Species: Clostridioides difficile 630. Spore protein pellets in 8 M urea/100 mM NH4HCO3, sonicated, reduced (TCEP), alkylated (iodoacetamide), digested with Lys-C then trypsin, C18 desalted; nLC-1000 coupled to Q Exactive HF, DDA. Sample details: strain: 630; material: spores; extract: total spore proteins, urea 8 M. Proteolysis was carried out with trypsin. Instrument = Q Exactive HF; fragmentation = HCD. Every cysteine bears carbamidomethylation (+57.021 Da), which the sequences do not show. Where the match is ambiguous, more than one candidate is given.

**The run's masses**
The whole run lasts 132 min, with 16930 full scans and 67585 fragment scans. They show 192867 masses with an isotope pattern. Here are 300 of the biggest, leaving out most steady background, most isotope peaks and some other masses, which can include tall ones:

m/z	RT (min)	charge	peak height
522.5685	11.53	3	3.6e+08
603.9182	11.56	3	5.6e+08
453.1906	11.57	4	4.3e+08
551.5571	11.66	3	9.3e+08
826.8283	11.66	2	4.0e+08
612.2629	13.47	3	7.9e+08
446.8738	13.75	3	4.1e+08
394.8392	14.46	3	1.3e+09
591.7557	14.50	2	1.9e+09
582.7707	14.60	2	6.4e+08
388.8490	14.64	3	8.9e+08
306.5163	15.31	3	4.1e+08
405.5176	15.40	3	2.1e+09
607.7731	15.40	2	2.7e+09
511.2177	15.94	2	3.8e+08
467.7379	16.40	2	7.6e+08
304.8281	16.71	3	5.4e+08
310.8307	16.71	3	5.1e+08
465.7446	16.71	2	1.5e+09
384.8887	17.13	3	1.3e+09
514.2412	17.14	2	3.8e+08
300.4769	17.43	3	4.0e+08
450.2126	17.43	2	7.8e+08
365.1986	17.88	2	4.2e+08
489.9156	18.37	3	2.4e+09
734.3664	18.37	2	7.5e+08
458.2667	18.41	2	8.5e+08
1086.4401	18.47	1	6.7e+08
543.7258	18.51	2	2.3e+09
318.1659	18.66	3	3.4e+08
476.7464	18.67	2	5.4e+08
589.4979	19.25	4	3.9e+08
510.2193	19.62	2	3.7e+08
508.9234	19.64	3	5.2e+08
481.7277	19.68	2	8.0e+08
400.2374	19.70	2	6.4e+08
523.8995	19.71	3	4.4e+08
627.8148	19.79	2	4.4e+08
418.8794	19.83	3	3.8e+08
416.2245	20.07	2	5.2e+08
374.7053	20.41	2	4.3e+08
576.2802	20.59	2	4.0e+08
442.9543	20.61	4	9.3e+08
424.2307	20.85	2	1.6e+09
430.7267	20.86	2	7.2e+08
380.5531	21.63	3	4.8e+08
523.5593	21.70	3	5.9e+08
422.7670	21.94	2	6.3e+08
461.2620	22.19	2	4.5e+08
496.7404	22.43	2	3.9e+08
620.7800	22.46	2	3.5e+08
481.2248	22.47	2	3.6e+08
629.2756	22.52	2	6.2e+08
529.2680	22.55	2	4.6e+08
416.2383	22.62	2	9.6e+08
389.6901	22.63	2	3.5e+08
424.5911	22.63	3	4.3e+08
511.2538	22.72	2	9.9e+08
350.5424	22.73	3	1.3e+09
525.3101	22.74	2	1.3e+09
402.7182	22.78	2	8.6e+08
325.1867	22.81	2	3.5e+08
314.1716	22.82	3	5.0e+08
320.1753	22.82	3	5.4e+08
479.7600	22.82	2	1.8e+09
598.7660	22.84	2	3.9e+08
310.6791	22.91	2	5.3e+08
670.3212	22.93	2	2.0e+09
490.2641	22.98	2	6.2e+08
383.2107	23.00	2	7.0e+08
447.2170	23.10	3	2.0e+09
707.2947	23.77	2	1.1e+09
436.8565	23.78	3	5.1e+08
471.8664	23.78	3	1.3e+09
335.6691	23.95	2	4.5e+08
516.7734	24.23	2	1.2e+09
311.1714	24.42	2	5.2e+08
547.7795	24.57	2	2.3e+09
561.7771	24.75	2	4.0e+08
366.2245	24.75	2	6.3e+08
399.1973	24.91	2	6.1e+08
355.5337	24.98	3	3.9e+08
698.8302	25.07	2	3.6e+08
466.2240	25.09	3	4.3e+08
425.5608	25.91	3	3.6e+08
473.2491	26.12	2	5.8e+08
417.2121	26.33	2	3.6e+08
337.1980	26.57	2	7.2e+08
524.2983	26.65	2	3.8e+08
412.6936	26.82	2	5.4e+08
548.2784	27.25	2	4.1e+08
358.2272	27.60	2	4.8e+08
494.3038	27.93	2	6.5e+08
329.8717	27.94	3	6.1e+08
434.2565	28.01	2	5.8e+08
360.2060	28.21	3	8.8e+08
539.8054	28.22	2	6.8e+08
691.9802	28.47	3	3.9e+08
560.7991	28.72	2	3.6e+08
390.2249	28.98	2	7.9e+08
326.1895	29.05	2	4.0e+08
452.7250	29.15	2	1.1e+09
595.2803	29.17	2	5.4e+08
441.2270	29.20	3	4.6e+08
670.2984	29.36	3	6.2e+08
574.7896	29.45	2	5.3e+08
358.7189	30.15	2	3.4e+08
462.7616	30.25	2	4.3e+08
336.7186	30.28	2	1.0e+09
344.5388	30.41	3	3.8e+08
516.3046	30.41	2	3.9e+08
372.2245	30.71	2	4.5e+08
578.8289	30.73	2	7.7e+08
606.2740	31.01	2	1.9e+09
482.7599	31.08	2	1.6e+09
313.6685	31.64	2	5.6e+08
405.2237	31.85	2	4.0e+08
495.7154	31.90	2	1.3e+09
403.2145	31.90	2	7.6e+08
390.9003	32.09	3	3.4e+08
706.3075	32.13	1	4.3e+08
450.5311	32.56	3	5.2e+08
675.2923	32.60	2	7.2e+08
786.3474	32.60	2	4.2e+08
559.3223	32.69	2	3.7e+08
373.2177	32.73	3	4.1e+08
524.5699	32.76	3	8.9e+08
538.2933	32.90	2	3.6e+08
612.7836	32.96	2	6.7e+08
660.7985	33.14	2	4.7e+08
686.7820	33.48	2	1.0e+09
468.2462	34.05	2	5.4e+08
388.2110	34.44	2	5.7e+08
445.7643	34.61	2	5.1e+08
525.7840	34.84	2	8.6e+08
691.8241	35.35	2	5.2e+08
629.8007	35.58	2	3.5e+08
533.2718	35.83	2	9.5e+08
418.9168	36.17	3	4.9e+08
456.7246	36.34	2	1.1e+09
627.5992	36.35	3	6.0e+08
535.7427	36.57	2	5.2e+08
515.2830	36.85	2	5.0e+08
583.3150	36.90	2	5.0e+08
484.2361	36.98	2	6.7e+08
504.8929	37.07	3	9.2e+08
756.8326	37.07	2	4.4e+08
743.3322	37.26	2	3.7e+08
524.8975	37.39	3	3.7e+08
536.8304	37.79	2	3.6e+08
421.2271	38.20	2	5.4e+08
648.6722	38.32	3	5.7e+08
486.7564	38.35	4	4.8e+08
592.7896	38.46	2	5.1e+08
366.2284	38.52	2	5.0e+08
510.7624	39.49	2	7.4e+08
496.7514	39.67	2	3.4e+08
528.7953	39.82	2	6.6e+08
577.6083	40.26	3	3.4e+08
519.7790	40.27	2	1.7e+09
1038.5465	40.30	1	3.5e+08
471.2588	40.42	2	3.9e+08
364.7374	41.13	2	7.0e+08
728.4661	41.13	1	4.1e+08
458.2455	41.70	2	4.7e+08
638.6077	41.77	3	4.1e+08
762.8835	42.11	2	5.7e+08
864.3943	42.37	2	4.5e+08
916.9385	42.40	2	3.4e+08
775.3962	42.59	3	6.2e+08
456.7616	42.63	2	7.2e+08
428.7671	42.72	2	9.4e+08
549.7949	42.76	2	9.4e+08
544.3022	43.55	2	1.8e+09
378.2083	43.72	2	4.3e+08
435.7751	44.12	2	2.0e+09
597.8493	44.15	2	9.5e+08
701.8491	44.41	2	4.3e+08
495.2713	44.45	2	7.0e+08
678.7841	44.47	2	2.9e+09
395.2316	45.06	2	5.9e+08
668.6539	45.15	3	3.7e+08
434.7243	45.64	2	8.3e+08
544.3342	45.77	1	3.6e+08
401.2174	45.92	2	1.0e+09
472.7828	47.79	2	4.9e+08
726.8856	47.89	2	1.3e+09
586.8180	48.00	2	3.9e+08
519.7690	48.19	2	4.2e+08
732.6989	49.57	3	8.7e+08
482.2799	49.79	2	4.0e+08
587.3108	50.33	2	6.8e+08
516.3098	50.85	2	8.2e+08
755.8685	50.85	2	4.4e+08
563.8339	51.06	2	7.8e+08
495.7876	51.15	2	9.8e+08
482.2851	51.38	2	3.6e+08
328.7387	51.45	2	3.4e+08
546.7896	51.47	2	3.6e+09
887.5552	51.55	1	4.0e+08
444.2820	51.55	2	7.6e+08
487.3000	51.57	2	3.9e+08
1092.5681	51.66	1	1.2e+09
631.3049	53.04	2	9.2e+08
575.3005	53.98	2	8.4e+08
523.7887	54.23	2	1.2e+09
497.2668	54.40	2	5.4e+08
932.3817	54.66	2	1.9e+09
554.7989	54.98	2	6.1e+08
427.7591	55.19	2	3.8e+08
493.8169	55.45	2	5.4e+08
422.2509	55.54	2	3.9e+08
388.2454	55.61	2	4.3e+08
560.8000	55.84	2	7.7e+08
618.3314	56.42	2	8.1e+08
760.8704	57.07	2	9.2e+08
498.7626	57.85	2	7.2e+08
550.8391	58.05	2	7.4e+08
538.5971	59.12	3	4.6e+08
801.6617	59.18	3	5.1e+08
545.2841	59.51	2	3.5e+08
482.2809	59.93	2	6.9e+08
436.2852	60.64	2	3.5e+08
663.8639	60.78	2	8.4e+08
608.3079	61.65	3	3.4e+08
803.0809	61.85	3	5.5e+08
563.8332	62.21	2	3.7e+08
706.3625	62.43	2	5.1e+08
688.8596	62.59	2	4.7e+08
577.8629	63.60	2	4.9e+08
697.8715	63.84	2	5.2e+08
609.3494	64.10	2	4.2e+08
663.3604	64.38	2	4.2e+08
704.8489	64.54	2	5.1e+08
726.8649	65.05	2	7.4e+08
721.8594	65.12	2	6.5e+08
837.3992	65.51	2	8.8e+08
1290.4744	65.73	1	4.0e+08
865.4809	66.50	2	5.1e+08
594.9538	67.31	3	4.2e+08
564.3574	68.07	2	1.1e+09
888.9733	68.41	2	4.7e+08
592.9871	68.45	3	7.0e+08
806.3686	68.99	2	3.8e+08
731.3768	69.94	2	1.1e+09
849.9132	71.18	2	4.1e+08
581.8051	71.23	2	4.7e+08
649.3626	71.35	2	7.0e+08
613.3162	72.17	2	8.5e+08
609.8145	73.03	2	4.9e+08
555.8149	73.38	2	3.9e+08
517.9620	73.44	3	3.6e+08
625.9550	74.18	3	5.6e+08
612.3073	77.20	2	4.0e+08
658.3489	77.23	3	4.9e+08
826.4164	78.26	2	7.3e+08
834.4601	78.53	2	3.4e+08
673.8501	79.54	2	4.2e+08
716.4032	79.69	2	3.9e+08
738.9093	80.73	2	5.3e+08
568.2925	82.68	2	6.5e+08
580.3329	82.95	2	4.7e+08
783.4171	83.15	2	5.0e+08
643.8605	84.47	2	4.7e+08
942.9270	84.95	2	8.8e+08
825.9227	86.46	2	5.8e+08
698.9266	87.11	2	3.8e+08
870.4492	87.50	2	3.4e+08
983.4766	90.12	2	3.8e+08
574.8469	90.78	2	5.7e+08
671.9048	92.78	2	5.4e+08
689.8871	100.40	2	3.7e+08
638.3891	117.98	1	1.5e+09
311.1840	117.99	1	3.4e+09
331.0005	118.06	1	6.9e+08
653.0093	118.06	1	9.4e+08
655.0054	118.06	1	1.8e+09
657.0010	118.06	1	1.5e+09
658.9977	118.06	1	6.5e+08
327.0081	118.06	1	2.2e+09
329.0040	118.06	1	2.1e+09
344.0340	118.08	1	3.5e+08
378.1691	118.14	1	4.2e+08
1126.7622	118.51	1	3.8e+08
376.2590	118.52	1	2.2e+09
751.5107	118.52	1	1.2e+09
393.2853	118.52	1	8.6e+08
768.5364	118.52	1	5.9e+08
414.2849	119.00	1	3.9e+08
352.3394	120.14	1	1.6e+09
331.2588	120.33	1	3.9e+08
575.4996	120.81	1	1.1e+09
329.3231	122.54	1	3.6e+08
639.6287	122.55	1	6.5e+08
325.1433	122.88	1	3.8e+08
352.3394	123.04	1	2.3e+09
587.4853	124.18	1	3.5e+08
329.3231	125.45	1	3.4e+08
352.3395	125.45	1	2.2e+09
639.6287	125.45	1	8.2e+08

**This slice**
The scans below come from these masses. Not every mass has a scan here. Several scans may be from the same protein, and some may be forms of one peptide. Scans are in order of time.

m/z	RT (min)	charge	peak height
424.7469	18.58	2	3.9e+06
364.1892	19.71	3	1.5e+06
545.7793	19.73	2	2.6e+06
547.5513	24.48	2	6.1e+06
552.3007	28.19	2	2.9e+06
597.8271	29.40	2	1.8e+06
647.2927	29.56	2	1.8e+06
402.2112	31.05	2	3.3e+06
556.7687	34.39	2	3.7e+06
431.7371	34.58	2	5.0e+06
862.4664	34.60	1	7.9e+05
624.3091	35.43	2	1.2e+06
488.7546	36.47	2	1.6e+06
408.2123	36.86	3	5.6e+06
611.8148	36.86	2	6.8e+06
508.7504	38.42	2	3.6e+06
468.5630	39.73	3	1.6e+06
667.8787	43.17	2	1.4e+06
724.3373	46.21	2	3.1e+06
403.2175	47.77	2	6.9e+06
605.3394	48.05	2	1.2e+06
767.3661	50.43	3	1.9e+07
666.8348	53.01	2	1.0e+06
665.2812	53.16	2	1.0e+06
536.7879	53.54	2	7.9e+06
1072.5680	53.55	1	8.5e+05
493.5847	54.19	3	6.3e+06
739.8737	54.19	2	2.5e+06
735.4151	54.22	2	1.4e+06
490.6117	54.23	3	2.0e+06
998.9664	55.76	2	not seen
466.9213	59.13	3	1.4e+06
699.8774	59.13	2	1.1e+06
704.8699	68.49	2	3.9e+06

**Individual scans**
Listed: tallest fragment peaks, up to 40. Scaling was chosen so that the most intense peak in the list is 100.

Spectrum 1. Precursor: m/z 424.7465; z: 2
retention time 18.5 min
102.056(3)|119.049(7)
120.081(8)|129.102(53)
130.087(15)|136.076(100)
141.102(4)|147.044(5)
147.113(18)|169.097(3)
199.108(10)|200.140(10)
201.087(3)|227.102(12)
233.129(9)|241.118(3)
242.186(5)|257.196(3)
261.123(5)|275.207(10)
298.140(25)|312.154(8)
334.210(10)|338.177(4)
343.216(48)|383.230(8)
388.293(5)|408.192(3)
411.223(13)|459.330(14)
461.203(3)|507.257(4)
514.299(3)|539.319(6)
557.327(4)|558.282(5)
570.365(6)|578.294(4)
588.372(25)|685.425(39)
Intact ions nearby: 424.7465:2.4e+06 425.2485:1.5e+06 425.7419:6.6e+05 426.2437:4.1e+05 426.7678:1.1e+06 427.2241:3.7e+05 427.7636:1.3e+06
Explained peaks: nothing assigned
Peptide: no peptide assigned

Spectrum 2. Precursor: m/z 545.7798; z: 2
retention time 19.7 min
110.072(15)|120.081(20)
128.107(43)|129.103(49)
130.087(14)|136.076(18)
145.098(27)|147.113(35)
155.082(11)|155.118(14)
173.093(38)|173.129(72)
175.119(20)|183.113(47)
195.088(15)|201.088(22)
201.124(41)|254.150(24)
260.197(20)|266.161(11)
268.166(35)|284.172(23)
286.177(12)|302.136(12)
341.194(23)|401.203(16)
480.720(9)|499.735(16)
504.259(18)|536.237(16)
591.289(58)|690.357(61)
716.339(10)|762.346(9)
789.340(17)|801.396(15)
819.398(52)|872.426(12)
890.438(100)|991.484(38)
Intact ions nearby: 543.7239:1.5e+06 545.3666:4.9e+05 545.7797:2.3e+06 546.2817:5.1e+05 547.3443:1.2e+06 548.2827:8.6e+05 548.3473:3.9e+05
Explained peaks: {"147.11": "y1", "284.17": "y2", "341.19": "y3", "504.26": "y4", "591.29": "y5", "690.36": "y6", "819.40": "y7", "890.44": "y8", "991.48": "y9", "201.12": "b2", "401.20": "b4", "129.10": "y1-H2O", "130.09": "y1-NH3", "266.16": "y2-H2O", "801.40": "y7-H2O", "872.43": "y8-H2O", "183.11": "b2-H2O", "254.15": "b3-H2O", "173.13": "a2", "145.10": "int(TA-CO)", "155.08": "int(TA-H2O)", "173.09": "int(TA)", "195.09": "int(GH)", "201.09": "int(AE)", "302.14": "int(TAE)", "110.07": "imm. H", "136.08": "imm. Y"}
Peptide: VTAEVSYGHK
Posterior probability: 0.99
From: Oxidoreductase (CD630_28680, Q183V4)

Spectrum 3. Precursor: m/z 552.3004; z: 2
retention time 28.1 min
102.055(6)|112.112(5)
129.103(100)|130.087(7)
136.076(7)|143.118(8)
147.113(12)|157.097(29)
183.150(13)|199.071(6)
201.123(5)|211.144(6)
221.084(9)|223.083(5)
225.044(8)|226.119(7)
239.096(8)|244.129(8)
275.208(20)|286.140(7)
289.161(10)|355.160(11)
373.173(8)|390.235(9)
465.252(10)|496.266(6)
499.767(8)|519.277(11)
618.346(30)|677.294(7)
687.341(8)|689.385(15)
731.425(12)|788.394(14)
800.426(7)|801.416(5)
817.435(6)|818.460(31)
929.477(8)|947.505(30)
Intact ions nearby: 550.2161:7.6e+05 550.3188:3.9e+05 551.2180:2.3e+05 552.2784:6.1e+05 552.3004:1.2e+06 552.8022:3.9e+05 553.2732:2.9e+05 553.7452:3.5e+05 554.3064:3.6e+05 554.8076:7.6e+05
Explained peaks: {"147.11": "y1", "275.21": "y2", "390.24": "y3", "519.28": "y4", "618.35": "y5", "731.43": "y6", "818.46": "y7", "947.51": "y8", "157.10": "b2", "286.14": "b3", "373.17": "b4", "130.09": "y1-NH3", "465.25": "y8-H2O²⁺", "355.16": "b4-H2O", "129.10": "a2", "201.12": "int(SI)", "244.13": "int(DK)", "102.06": "imm. E"}
Peptide: GVESIVEDKK
Posterior probability: 0.99
From: Transcriptional regulator, GntR family (treR, Q184S8)

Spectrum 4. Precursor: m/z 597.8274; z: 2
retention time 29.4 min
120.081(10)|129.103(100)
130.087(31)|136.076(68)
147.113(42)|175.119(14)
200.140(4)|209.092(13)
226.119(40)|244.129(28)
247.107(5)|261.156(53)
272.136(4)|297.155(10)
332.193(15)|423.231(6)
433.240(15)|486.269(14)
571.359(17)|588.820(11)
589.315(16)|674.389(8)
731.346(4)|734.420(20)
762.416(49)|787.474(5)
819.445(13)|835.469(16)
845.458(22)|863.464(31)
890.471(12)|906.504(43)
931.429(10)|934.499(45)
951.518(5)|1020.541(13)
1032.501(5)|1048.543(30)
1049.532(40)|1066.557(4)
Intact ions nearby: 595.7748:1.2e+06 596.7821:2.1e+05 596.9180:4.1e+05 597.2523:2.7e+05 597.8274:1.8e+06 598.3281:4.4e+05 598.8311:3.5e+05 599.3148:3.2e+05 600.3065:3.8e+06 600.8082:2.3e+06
Explained peaks: {"147.11": "y1", "261.16": "y2", "332.19": "y3", "433.24": "y4", "272.14": "b2", "486.27": "b4", "762.42": "b6", "863.46": "b7", "934.50": "b8", "1048.54": "b9", "129.10": "y1-H2O", "130.09": "y1-NH3", "244.13": "y2-NH3", "1020.54": "y9-H2O", "845.46": "b7-H2O", "423.23": "b7-H2O²⁺", "734.42": "a6", "835.47": "a7", "906.50": "a8", "588.82": "precursor-H2O²⁺", "589.32": "precursor-NH3²⁺", "136.08": "imm. Y"}
Peptide: RDTLLYTANK
Posterior probability: 0.99
From: Oxidoreductase (CD630_28680, Q183V4)

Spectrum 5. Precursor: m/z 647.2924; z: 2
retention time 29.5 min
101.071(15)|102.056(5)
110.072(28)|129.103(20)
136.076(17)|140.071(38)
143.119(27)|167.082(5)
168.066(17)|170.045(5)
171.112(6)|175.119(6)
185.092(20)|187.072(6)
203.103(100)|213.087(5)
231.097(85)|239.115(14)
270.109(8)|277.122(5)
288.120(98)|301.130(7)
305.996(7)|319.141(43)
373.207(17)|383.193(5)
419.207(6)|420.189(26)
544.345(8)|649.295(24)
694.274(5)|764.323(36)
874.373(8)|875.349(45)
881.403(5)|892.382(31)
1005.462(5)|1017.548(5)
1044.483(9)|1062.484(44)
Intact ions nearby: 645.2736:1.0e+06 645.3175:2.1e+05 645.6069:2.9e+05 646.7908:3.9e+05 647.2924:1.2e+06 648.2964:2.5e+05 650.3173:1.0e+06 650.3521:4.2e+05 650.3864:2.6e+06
Explained peaks: nothing assigned
Peptide: no peptide assigned

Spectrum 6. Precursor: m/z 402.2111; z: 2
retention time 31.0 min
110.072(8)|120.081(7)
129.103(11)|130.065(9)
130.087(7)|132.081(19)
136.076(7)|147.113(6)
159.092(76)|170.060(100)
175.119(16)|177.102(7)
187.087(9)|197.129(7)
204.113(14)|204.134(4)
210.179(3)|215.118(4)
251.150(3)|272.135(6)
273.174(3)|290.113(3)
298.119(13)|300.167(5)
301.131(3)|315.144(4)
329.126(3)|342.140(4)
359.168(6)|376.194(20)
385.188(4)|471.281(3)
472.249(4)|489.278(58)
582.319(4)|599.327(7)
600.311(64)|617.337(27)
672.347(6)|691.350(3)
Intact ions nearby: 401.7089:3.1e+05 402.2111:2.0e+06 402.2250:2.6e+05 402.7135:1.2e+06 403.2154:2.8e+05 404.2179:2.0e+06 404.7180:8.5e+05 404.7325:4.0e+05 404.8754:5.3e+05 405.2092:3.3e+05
Explained peaks: nothing assigned
Peptide: no peptide assigned

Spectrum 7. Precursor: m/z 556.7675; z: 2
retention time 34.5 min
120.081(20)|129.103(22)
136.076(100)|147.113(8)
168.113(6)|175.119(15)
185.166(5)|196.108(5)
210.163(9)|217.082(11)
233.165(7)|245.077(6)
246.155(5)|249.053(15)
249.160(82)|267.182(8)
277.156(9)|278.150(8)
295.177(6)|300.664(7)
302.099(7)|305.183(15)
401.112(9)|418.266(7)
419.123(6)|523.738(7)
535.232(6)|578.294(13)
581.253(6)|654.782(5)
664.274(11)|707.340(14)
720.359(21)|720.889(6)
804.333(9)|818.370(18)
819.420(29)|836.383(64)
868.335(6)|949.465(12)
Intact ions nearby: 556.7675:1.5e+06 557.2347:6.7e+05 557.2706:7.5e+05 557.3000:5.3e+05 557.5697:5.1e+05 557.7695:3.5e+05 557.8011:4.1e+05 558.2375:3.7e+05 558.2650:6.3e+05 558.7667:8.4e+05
Explained peaks: {"147.11": "y1", "305.18": "y3", "418.27": "y4", "578.29": "y5", "707.34": "y6", "836.38": "y7", "949.47": "y8", "277.16": "b2", "129.10": "y1-H2O", "818.37": "y7-H2O", "249.16": "a2", "401.11": "int(EEC-H2O)", "419.12": "int(EEC)", "136.08": "imm. Y"}
Peptide: YIEECLGTK
Posterior probability: 0.50
Not ruled out: YIEECIGTK (0.50)
The I/L forms fit the peaks equally well.
From: Transcriptional regulator, GntR family (treR, Q184S8)

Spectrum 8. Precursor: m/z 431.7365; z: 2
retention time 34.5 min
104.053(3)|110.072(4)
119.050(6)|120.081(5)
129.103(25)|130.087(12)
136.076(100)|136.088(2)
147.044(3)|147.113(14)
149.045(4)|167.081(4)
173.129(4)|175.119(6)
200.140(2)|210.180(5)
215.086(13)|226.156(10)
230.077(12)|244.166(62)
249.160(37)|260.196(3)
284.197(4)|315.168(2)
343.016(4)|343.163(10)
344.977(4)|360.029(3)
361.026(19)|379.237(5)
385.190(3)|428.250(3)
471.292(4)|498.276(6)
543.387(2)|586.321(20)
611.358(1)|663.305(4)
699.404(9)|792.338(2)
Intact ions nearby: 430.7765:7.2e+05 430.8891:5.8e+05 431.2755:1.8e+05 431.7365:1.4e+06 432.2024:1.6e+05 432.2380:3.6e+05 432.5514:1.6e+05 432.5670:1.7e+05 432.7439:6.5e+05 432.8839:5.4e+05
Explained peaks: {"147.11": "y1", "244.17": "y2", "471.29": "y4", "586.32": "y5", "699.40": "y6", "129.10": "y1-H2O", "130.09": "y1-NH3", "226.16": "y2-H2O", "249.16": "a2", "230.08": "int(DN)", "343.16": "int(IDN)", "136.08": "imm. Y"}
Peptide: YIDNIPK
Posterior probability: 0.99
From: Transcriptional regulator, GntR family (treR, Q184S8)

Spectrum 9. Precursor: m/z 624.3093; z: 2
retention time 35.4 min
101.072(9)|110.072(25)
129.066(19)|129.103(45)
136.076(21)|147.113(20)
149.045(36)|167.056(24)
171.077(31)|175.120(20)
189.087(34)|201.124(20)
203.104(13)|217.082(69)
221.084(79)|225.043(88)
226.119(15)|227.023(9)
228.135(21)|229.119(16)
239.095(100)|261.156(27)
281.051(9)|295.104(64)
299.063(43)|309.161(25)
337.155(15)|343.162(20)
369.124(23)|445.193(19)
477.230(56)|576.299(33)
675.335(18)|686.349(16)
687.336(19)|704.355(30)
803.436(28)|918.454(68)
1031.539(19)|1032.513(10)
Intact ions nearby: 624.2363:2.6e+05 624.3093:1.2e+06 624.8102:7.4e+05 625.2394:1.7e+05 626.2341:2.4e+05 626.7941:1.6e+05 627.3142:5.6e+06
Explained peaks: {"147.11": "y1", "261.16": "y2", "477.23": "y4", "576.30": "y5", "704.36": "y6", "918.45": "y8", "1031.54": "y9", "217.08": "b2", "445.19": "b4", "129.10": "y1-H2O", "686.35": "y6-H2O", "687.34": "y6-NH3", "189.09": "a2", "343.16": "int(DVQ)", "101.07": "imm. Q"}
Peptide: TDIDVQVSENK
Posterior probability: 0.99
From: Transcriptional regulator, RmlC-type (CD630_16640, Q186M1)

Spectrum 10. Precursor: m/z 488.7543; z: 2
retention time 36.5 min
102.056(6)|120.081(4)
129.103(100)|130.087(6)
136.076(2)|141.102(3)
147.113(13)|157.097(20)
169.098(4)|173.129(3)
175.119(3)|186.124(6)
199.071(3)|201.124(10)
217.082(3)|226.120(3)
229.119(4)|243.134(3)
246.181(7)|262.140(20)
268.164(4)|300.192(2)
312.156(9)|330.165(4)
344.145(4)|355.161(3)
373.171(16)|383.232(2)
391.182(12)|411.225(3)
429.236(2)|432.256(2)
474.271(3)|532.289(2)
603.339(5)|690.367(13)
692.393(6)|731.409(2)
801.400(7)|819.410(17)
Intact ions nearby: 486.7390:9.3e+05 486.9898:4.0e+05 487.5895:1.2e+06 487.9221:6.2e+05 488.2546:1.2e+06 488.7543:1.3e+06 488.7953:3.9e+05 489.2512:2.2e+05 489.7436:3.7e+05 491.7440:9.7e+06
Explained peaks: {"147.11": "y1", "262.14": "y2", "391.18": "y3", "603.34": "y5", "690.37": "y6", "819.41": "y7", "157.10": "b2", "373.17": "b4", "130.09": "y1-NH3", "801.40": "y7-H2O", "355.16": "b4-H2O", "129.10": "a2", "173.13": "int(SI-CO)", "199.07": "int(ES-H2O)", "201.12": "int(SI)", "217.08": "int(ES)", "229.12": "int(VE)", "300.19": "int(SIV)", "312.16": "int(ESI-H2O)", "330.17": "int(ESI)", "344.15": "int(VED)", "429.24": "int(VESI)", "102.06": "imm. E"}
Peptide: GVESIVEDK with an M+1 precursor
Posterior probability: 0.99
From: Transcriptional regulator, GntR family (treR, Q184S8)

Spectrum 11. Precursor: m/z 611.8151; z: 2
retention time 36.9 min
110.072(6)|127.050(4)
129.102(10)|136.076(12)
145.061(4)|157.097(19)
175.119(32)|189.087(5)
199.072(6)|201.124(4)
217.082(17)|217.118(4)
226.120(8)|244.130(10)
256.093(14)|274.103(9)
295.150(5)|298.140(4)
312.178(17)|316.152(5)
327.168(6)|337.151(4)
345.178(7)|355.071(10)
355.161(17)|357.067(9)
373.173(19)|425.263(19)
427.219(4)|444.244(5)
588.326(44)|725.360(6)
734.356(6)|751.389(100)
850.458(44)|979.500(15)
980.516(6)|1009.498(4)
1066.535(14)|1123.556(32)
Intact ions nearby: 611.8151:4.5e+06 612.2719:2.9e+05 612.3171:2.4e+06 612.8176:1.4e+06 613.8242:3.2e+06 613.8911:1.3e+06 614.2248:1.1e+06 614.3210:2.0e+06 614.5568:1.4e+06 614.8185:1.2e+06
Explained peaks: {"175.12": "y1", "312.18": "y2", "425.26": "y3", "588.33": "y4", "751.39": "y5", "850.46": "y6", "979.50": "y7", "1066.54": "y8", "1123.56": "y9", "157.10": "b2", "244.13": "b3", "373.17": "b4", "295.15": "y2-NH3", "734.36": "y5-NH3", "226.12": "b3-H2O", "355.16": "b4-H2O", "129.10": "a2", "345.18": "a4", "127.05": "int(GS-H2O)", "145.06": "int(GS)", "189.09": "int(SE-CO)", "199.07": "int(SE-H2O)", "217.08": "int(SE)", "256.09": "int(GSE-H2O)", "274.10": "int(GSE)", "298.14": "int(SEV-H2O)", "316.15": "int(SEV)", "110.07": "imm. H", "136.08": "imm. Y"}
Peptide: VGSEVYYLHR
Posterior probability: 0.99
From: Transcriptional regulator, GntR family (treR, Q184S8)

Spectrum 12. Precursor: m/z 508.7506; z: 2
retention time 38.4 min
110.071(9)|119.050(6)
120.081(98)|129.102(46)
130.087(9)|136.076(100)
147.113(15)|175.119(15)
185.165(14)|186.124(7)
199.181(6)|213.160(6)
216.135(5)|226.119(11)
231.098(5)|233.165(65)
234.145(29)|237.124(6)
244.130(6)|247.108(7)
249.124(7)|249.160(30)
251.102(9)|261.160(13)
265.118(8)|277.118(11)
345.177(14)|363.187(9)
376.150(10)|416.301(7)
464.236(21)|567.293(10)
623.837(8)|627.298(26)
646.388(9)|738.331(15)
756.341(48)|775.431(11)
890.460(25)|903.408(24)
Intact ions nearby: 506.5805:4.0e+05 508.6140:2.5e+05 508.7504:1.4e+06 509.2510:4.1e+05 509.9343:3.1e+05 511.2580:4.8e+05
Explained peaks: {"147.11": "y1", "234.15": "y2", "363.19": "y3", "464.24": "y4", "627.30": "y5", "756.34": "y6", "903.41": "y7", "261.16": "b2", "129.10": "y1-H2O", "130.09": "y1-NH3", "216.14": "y2-H2O", "345.18": "y3-H2O", "738.33": "y6-H2O", "233.17": "a2", "231.10": "int(TE)", "237.12": "int(YT-CO)", "247.11": "int(YT-H2O)", "249.12": "int(FE-CO)", "265.12": "int(YT)", "277.12": "int(FE)", "120.08": "imm. F", "136.08": "imm. Y"}
Peptide: LFEYTESK
Posterior probability: 0.99
From: Transcriptional regulator, GntR family (treR, Q184S8)

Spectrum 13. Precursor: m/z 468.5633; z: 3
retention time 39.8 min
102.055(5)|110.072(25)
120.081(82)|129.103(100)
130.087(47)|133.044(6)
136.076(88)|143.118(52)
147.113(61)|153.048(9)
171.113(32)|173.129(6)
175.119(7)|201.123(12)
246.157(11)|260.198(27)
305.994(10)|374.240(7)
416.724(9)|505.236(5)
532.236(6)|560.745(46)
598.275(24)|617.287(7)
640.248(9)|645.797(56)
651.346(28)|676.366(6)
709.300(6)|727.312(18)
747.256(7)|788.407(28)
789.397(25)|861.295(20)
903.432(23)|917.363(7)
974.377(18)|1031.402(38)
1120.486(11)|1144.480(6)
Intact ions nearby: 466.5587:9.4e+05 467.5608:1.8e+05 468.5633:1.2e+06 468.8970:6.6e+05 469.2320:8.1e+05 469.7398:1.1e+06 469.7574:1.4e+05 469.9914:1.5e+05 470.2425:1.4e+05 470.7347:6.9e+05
Explained peaks: {"147.11": "y1", "260.20": "y2", "374.24": "y3", "651.35": "y6", "788.41": "y7", "903.43": "y8", "532.24": "y9²⁺", "1120.49": "y10", "560.75": "y10²⁺", "617.29": "y11²⁺", "645.80": "y12²⁺", "171.11": "b2", "1144.48": "b11", "129.10": "y1-H2O", "130.09": "y1-NH3", "143.12": "a2", "110.07": "imm. H", "133.04": "imm. C(cam)", "136.08": "imm. Y"}
Peptide: IGLGCDHGGYNLK
Posterior probability: 0.99
From: Ribose-5-phosphate isomerase 2 (rpiB2, Q180X7)

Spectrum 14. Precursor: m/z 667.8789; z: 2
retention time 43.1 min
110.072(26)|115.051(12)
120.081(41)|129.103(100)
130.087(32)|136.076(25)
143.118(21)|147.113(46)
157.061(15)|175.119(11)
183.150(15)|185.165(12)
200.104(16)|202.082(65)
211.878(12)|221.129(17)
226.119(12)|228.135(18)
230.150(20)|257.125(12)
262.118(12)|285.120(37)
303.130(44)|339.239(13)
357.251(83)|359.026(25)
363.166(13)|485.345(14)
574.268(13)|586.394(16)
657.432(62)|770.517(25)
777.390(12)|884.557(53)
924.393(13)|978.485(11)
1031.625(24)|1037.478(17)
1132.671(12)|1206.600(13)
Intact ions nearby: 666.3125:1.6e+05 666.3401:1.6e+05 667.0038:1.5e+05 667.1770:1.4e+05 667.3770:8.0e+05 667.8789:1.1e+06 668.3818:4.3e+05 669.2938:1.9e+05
Explained peaks: {"147.11": "y1", "357.25": "y3", "485.35": "y4", "586.39": "y5", "657.43": "y6", "770.52": "y7", "884.56": "y8", "1031.63": "y9", "1132.67": "y10", "202.08": "b2", "303.13": "b3", "129.10": "y1-H2O", "130.09": "y1-NH3", "339.24": "y3-H2O", "285.12": "b3-H2O", "228.14": "int(NI)", "230.15": "int(TK)", "262.12": "int(FN)", "363.17": "int(NTF)", "120.08": "imm. F"}
Peptide: SNTFNIATKPLK with an M+1 precursor
Posterior probability: 0.99
From: Oxidoreductase (CD630_28680, Q183V4)

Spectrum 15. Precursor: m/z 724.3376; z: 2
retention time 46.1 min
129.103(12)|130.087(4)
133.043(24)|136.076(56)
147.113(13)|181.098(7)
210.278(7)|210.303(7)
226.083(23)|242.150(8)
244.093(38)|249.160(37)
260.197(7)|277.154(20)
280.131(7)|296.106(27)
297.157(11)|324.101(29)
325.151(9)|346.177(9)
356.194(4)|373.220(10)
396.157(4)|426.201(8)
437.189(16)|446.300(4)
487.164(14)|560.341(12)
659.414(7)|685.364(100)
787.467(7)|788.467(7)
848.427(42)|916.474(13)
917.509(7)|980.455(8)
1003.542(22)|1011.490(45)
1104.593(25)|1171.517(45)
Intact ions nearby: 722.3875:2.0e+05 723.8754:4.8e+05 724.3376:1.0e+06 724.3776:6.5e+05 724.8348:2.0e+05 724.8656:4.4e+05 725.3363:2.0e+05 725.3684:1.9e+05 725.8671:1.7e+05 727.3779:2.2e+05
Explained peaks: {"373.22": "y3", "685.36": "y6", "848.43": "y7", "1011.49": "y8", "1171.52": "y9", "277.15": "b2", "437.19": "b3", "356.19": "y3-NH3", "249.16": "a2", "296.11": "int(YC-CO)", "324.10": "int(YC)", "487.16": "int(YCY)", "133.04": "imm. C(cam)", "136.08": "imm. Y"}
Peptide: LYCYYPNTPTR
Posterior probability: 0.99
From: Transcriptional regulator, RmlC-type (CD630_16640, Q186M1)
Looks chimeric with: ENVTSEQVNSVLK/2 at m/z 723.88, with y1 147.11, b2 244.09, y2 260.20, y4 446.30, y5 560.34, y7 787.47, y9 1003.54, y10 1104.59

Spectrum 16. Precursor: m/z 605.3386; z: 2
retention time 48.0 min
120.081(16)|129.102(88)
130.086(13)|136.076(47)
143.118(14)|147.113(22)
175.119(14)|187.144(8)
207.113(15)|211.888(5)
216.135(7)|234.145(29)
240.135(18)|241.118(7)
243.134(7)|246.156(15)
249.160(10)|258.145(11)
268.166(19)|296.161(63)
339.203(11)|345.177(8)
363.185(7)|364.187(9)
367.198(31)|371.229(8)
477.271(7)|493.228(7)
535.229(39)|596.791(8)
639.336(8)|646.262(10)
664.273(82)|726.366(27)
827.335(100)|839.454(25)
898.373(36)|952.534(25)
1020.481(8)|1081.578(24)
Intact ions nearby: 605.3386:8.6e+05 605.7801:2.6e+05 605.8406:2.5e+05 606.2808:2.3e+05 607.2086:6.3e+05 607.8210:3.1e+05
Explained peaks: {"147.11": "y1", "234.15": "y2", "363.19": "y3", "639.34": "y5", "726.37": "y6", "839.45": "y7", "952.53": "y8", "1081.58": "y9", "258.15": "b2", "371.23": "b3", "129.10": "y1-H2O", "130.09": "y1-NH3", "216.14": "y2-H2O", "345.18": "y3-H2O", "240.14": "b2-H2O", "241.12": "b2-NH3", "364.19": "int(ISY)", "477.27": "int(IISY)", "493.23": "int(SYLE)", "136.08": "imm. Y"}
Peptide: KEIISYLESK
Posterior probability: 0.99
From: Ribose-5-phosphate isomerase 2 (rpiB2, Q180X7)

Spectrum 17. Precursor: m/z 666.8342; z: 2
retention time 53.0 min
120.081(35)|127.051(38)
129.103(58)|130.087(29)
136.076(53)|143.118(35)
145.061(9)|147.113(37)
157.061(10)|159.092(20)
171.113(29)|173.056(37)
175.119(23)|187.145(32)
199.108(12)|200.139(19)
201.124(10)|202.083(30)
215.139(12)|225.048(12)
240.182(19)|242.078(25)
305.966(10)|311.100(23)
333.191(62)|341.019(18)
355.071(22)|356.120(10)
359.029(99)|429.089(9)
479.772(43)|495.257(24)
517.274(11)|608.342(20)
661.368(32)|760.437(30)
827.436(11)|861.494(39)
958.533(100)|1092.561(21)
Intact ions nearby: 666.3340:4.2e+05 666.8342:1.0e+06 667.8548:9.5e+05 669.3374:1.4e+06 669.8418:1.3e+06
Explained peaks: {"147.11": "y1", "333.19": "y2", "661.37": "y5", "760.44": "y6", "958.53": "y8", "479.77": "y8²⁺", "173.06": "b2", "129.10": "y1-H2O", "130.09": "y1-NH3", "242.08": "b3-H2O", "356.12": "b4-H2O", "145.06": "a2", "171.11": "int(PT-CO)", "187.15": "int(TI-CO)", "199.11": "int(PT)", "201.12": "int(TV)", "202.08": "int(SN)", "215.14": "int(TI)", "159.09": "imm. W"}
Peptide: GDSNPTVNTIWK with an M+1 precursor
Posterior probability: 0.99
From: Transcriptional regulator, RmlC-type (CD630_16640, Q186M1)

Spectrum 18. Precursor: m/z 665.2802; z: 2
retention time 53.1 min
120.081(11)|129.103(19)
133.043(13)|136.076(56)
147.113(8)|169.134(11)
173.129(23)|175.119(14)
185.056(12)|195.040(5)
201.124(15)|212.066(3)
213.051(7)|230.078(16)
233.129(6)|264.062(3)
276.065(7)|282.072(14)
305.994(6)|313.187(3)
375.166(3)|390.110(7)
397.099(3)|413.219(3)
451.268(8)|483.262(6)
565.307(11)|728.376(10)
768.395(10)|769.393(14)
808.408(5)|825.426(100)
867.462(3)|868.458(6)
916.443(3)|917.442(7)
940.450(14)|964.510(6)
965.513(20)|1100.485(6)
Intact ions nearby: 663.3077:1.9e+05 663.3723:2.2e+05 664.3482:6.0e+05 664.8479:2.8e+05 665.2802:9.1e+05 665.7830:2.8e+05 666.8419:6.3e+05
Explained peaks: {"175.12": "y1", "451.27": "y3", "565.31": "y4", "728.38": "y5", "825.43": "y6", "413.22": "y6²⁺", "940.45": "y7", "1100.49": "y8", "230.08": "b2", "390.11": "b3", "808.41": "y6-NH3", "212.07": "b2-H2O", "213.05": "b2-NH3", "276.07": "int(CD)", "375.17": "int(PYN)", "133.04": "imm. C(cam)", "136.08": "imm. Y"}
Peptide: DNCDPYNYLR
Posterior probability: 0.99
From: Oxidoreductase (CD630_28680, Q183V4)

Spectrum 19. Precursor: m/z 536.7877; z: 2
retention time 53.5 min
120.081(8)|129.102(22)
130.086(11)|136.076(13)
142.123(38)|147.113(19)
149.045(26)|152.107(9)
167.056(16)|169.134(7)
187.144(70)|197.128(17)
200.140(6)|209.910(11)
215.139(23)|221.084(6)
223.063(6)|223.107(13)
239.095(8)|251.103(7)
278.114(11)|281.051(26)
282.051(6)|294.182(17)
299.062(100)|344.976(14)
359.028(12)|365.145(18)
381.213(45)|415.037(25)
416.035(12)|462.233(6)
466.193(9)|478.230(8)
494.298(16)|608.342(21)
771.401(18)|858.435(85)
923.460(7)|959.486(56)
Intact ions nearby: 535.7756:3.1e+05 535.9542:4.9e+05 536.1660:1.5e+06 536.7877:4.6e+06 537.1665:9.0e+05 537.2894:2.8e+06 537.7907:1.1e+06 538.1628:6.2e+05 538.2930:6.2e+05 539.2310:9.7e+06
Explained peaks: {"147.11": "y1", "294.18": "y2", "381.21": "y3", "494.30": "y4", "608.34": "y5", "771.40": "y6", "858.44": "y7", "959.49": "y8", "215.14": "b2", "129.10": "y1-H2O", "130.09": "y1-NH3", "197.13": "b2-H2O", "187.14": "a2", "223.11": "int(SY-CO)", "251.10": "int(SY)", "278.11": "int(YN)", "365.15": "int(SYN)", "462.23": "int(NISF)", "466.19": "int(TSYN)", "478.23": "int(SYNI)", "120.08": "imm. F", "136.08": "imm. Y"}
Peptide: ITSYNISFK
Posterior probability: 0.99
From: Ferric-uptake regulator (CD630_08260, Q18A23)

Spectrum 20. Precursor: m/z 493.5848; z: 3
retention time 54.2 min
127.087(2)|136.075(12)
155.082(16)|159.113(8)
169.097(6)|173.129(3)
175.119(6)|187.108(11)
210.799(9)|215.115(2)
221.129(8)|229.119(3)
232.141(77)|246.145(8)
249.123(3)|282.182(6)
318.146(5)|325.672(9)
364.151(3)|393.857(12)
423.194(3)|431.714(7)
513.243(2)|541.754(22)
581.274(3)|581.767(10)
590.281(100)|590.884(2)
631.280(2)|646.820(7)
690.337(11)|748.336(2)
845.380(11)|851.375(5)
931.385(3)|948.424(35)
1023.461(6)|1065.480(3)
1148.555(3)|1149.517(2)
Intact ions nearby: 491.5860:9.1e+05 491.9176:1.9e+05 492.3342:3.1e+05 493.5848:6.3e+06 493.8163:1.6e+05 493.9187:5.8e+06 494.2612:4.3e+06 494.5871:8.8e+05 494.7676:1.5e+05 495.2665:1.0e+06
Explained peaks: {"175.12": "y1", "232.14": "y2", "325.67": "y5²⁺", "431.71": "y7²⁺", "513.24": "y8²⁺", "541.75": "y9²⁺", "590.28": "y10²⁺", "393.86": "y10³⁺", "646.82": "y11²⁺", "690.34": "y12²⁺", "187.11": "b2", "215.12": "y2-NH3", "748.34": "y6-NH3", "423.19": "y7-NH3²⁺", "1065.48": "y9-NH3", "581.27": "y10-H2O²⁺", "581.77": "y10-NH3²⁺", "169.10": "b2-H2O", "282.18": "b3-H2O", "159.11": "a2", "127.09": "int(PG-CO)", "155.08": "int(PG)", "318.15": "int(PGY)", "631.28": "int(PDRFD)", "136.08": "imm. Y"}
Peptide: VSIPGYPDRFDGR
Posterior probability: 0.99
From: Ferric-uptake regulator (CD630_08260, Q18A23)

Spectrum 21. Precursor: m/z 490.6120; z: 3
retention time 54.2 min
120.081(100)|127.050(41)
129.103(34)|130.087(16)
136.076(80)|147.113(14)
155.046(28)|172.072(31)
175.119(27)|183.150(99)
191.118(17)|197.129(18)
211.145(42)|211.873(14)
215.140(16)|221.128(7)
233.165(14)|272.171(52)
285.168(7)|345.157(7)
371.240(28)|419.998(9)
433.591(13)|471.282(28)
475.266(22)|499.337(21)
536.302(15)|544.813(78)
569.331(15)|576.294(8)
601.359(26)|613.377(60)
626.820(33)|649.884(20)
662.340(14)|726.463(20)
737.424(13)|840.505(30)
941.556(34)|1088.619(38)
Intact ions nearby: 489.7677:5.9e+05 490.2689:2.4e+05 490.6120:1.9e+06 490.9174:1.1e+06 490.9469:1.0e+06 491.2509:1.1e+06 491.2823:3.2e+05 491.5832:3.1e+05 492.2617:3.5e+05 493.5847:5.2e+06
Explained peaks: {"175.12": "y1", "272.17": "y2", "371.24": "y3", "499.34": "y4", "613.38": "y5", "726.46": "y6", "840.51": "y7", "941.56": "y8", "471.28": "y8²⁺", "1088.62": "y9", "544.81": "y9²⁺", "601.36": "y10²⁺", "649.88": "y11²⁺", "433.59": "y11³⁺", "172.07": "b2", "536.30": "y9-NH3²⁺", "155.05": "b2-NH3", "183.15": "int(PI-CO)", "197.13": "int(VP)", "211.15": "int(PI)", "120.08": "imm. F"}
Peptide: GNPIFTNINKVPR
Posterior probability: 0.99
From: Oxidoreductase (CD630_28680, Q183V4)

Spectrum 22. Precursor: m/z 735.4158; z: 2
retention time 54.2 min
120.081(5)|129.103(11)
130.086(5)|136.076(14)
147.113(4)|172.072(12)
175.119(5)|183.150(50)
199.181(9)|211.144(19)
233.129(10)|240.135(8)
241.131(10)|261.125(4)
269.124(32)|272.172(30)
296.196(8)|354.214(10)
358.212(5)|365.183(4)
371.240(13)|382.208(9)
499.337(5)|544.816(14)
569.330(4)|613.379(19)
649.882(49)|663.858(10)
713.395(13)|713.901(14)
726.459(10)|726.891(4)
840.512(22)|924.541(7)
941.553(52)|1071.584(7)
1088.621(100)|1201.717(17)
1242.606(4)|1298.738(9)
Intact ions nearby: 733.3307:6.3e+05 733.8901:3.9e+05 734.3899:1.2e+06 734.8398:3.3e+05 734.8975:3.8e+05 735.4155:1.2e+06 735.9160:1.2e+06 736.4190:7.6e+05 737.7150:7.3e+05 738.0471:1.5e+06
Same neutral mass as scan 21, at another charge and at about the same time. Shared peaks include that scan's y4, y5, y6, y7, y8, y9, y9²⁺ and y11²⁺.
Explained peaks: {"175.12": "y1", "272.17": "y2", "371.24": "y3", "499.34": "y4", "613.38": "y5", "726.46": "y6", "840.51": "y7", "941.55": "y8", "1088.62": "y9", "544.82": "y9²⁺", "1201.72": "y10", "649.88": "y11²⁺", "172.07": "b2", "269.12": "b3", "382.21": "b4", "354.21": "y3-NH3", "1071.58": "y9-NH3", "365.18": "b4-NH3", "241.13": "a3", "183.15": "int(PI-CO)", "211.14": "int(PI)", "358.21": "int(PIF)", "120.08": "imm. F"}
Peptide: GNPIFTNINKVPR
Posterior probability: 0.99
From: Oxidoreductase (CD630_28680, Q183V4)

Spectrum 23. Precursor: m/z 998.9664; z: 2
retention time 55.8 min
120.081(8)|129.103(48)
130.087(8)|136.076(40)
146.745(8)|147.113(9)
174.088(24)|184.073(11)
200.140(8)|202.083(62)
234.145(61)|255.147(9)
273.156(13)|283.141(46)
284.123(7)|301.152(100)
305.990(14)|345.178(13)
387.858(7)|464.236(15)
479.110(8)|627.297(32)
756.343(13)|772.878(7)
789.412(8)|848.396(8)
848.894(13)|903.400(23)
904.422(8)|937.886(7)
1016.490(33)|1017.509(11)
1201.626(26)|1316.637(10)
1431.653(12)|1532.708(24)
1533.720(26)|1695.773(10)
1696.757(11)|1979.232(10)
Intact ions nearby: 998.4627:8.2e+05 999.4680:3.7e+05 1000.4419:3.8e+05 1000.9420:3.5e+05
Explained peaks: {"147.11": "y1", "234.15": "y2", "464.24": "y4", "627.30": "y5", "756.34": "y6", "903.40": "y7", "1016.49": "y8", "1201.63": "y10", "1316.64": "y11", "1431.65": "y12", "1695.77": "y14", "848.40": "y14²⁺", "202.08": "b2", "301.15": "b3", "1532.71": "b13", "129.10": "y1-H2O", "130.09": "y1-NH3", "345.18": "y3-H2O", "184.07": "b2-H2O", "283.14": "b3-H2O", "284.12": "b3-NH3", "174.09": "a2", "273.16": "a3", "120.08": "imm. F", "136.08": "imm. Y", "848.89": "y14²⁺ isotope", "1533.72": "b13 isotope"}
Peptide: NSVYTDDGKLFEYTESK with an M+1 precursor
Posterior probability: 0.99
From: Transcriptional regulator, GntR family (treR, Q184S8)

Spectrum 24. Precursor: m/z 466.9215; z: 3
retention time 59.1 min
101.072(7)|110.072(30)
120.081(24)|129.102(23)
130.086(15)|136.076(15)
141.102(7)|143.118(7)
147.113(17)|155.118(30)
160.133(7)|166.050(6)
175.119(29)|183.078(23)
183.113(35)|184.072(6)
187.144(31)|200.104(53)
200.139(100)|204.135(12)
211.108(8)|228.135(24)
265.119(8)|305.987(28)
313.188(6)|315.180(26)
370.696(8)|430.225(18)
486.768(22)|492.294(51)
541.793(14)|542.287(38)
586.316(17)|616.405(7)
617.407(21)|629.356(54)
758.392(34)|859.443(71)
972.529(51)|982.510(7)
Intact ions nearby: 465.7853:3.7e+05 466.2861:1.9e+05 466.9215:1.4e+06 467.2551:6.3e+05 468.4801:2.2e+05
Explained peaks: {"175.12": "y1", "492.29": "y4", "629.36": "y5", "315.18": "y5²⁺", "758.39": "y6", "859.44": "y7", "430.23": "y7²⁺", "972.53": "y8", "486.77": "y8²⁺", "586.32": "y10²⁺", "228.14": "b2", "370.70": "y6-H2O²⁺", "541.79": "y9-H2O²⁺", "542.29": "y9-NH3²⁺", "211.11": "b2-NH3", "200.14": "a2", "200.10": "int(AQ)", "313.19": "int(LAQ)", "101.07": "imm. Q", "110.07": "imm. H", "120.08": "imm. F"}
Peptide: NLAQLTEHGFIR
Posterior probability: 0.99
From: Ferric-uptake regulator (CD630_08260, Q18A23)

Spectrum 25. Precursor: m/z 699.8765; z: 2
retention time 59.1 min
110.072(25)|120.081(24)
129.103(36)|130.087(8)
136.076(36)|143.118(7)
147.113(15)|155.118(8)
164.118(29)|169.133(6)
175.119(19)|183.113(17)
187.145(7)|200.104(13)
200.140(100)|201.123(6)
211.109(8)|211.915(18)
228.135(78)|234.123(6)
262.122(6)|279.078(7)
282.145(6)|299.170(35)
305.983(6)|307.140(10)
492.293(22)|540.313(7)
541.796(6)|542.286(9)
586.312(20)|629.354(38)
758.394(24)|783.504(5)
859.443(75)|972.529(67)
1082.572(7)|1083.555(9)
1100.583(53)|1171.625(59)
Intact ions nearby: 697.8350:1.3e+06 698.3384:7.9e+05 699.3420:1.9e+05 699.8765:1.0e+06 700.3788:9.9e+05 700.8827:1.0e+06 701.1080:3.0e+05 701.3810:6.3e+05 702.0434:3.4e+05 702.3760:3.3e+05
Same neutral mass as scan 24, at another charge and at about the same time. Shared peaks include that scan's b2, y1, y4, y5, y6, y7, y8 and y10²⁺.
Explained peaks: {"175.12": "y1", "492.29": "y4", "629.35": "y5", "758.39": "y6", "859.44": "y7", "972.53": "y8", "1100.58": "y9", "1171.63": "y10", "586.31": "y10²⁺", "228.14": "b2", "299.17": "b3", "540.31": "b5", "1082.57": "y9-H2O", "1083.56": "y9-NH3", "541.80": "y9-H2O²⁺", "542.29": "y9-NH3²⁺", "211.11": "b2-NH3", "282.15": "b3-NH3", "200.14": "a2", "200.10": "int(AQ)", "110.07": "imm. H", "120.08": "imm. F"}
Peptide: NLAQLTEHGFIR
Posterior probability: 0.99
From: Ferric-uptake regulator (CD630_08260, Q18A23)

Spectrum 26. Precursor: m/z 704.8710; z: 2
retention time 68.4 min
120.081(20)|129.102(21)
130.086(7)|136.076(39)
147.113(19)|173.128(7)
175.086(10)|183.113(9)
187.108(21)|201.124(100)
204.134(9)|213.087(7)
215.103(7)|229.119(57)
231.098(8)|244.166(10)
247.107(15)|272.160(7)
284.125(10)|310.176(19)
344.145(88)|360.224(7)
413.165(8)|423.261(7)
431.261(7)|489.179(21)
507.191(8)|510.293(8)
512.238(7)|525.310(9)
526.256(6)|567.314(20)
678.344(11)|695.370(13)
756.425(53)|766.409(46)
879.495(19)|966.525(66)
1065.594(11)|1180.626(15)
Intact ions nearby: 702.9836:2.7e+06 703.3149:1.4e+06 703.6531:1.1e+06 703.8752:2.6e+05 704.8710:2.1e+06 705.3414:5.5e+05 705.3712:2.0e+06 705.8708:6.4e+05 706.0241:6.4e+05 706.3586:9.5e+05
Explained peaks: {"147.11": "y1", "310.18": "y2", "423.26": "y3", "510.29": "y4", "567.31": "y5", "695.37": "y6", "766.41": "y7", "879.50": "y8", "966.53": "y9", "1065.59": "y10", "1180.63": "y11", "229.12": "b2", "344.15": "b3", "129.10": "y1-H2O", "130.09": "y1-NH3", "678.34": "y6-NH3", "512.24": "b5-H2O", "201.12": "a2", "187.11": "int(VS)", "215.10": "int(DV)", "272.16": "int(SIA)", "136.08": "imm. Y"}
Peptide: DLDVSIAQGSIYK
Posterior probability: 0.99
From: Transcriptional regulator, GntR family (treR, Q184S8)

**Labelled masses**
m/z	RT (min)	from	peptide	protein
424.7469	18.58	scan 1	not assigned	-
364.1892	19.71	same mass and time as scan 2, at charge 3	VTAEVSYGHK	Oxidoreductase (Q183V4)
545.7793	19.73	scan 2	VTAEVSYGHK	Oxidoreductase (Q183V4)
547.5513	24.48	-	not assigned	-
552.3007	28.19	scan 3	GVESIVEDKK	treR
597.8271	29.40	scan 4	RDTLLYTANK	Oxidoreductase (Q183V4)
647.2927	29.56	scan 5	not assigned	-
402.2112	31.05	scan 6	not assigned	-
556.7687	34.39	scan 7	YIEECLGTK (I or L uncertain)	treR
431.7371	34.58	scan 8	YIDNIPK	treR
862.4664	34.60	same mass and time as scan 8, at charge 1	YIDNIPK	treR
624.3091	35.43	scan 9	TDIDVQVSENK	Transcriptional regulator, RmlC-type (Q186M1)
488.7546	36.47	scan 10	GVESIVEDK with an M+1 precursor	treR
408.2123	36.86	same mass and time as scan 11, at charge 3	VGSEVYYLHR	treR
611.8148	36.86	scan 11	VGSEVYYLHR	treR
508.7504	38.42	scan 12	LFEYTESK	treR
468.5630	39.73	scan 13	IGLGCDHGGYNLK	rpiB2
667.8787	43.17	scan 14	SNTFNIATKPLK with an M+1 precursor	Oxidoreductase (Q183V4)
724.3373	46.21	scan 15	LYCYYPNTPTR	Transcriptional regulator, RmlC-type (Q186M1)
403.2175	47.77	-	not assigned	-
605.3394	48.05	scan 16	KEIISYLESK	rpiB2
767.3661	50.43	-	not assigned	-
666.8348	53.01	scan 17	GDSNPTVNTIWK with an M+1 precursor	Transcriptional regulator, RmlC-type (Q186M1)
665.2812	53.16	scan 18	DNCDPYNYLR	Oxidoreductase (Q183V4)
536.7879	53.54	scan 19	ITSYNISFK	Ferric-uptake regulator (Q18A23)
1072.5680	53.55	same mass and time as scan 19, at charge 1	ITSYNISFK	Ferric-uptake regulator (Q18A23)
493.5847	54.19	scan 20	VSIPGYPDRFDGR	Ferric-uptake regulator (Q18A23)
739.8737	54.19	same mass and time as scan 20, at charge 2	VSIPGYPDRFDGR	Ferric-uptake regulator (Q18A23)
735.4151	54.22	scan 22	GNPIFTNINKVPR	Oxidoreductase (Q183V4)
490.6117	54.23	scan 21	GNPIFTNINKVPR	Oxidoreductase (Q183V4)
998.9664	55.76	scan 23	NSVYTDDGKLFEYTESK with an M+1 precursor	treR
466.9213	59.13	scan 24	NLAQLTEHGFIR	Ferric-uptake regulator (Q18A23)
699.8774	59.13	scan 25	NLAQLTEHGFIR	Ferric-uptake regulator (Q18A23)
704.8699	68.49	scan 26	DLDVSIAQGSIYK	treR

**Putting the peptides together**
- Scans 2, 4, 14, 18, 21 and 22: 5 peptides of Oxidoreductase (CD630_28680, Q183V4). These scans cover residues 8-20, 126-135, 218-227, 253-264 and 277-286 of its 404 residues.
- Scans 3, 7, 8, 10, 11, 12, 23 and 26: 8 peptides of Transcriptional regulator, GntR family (treR, Q184S8). These scans cover residues 86-95, 122-131, 134-140, 154-175 and 209-225 of its 240 residues.
- Scans 9, 15 and 17: 3 peptides of Transcriptional regulator, RmlC-type (CD630_16640, Q186M1). These scans cover residues 42-53, 79-89 and 93-103 of its 183 residues.
- Scans 13 and 16: 2 peptides of Ribose-5-phosphate isomerase 2 (rpiB2, Q180X7). These scans cover residues 3-25 of its 150 residues.
- Scans 19, 20, 24 and 25: 3 peptides of Ferric-uptake regulator (CD630_08260, Q18A23). These scans cover residues 45-56, 58-70 and 108-116 of its 129 residues.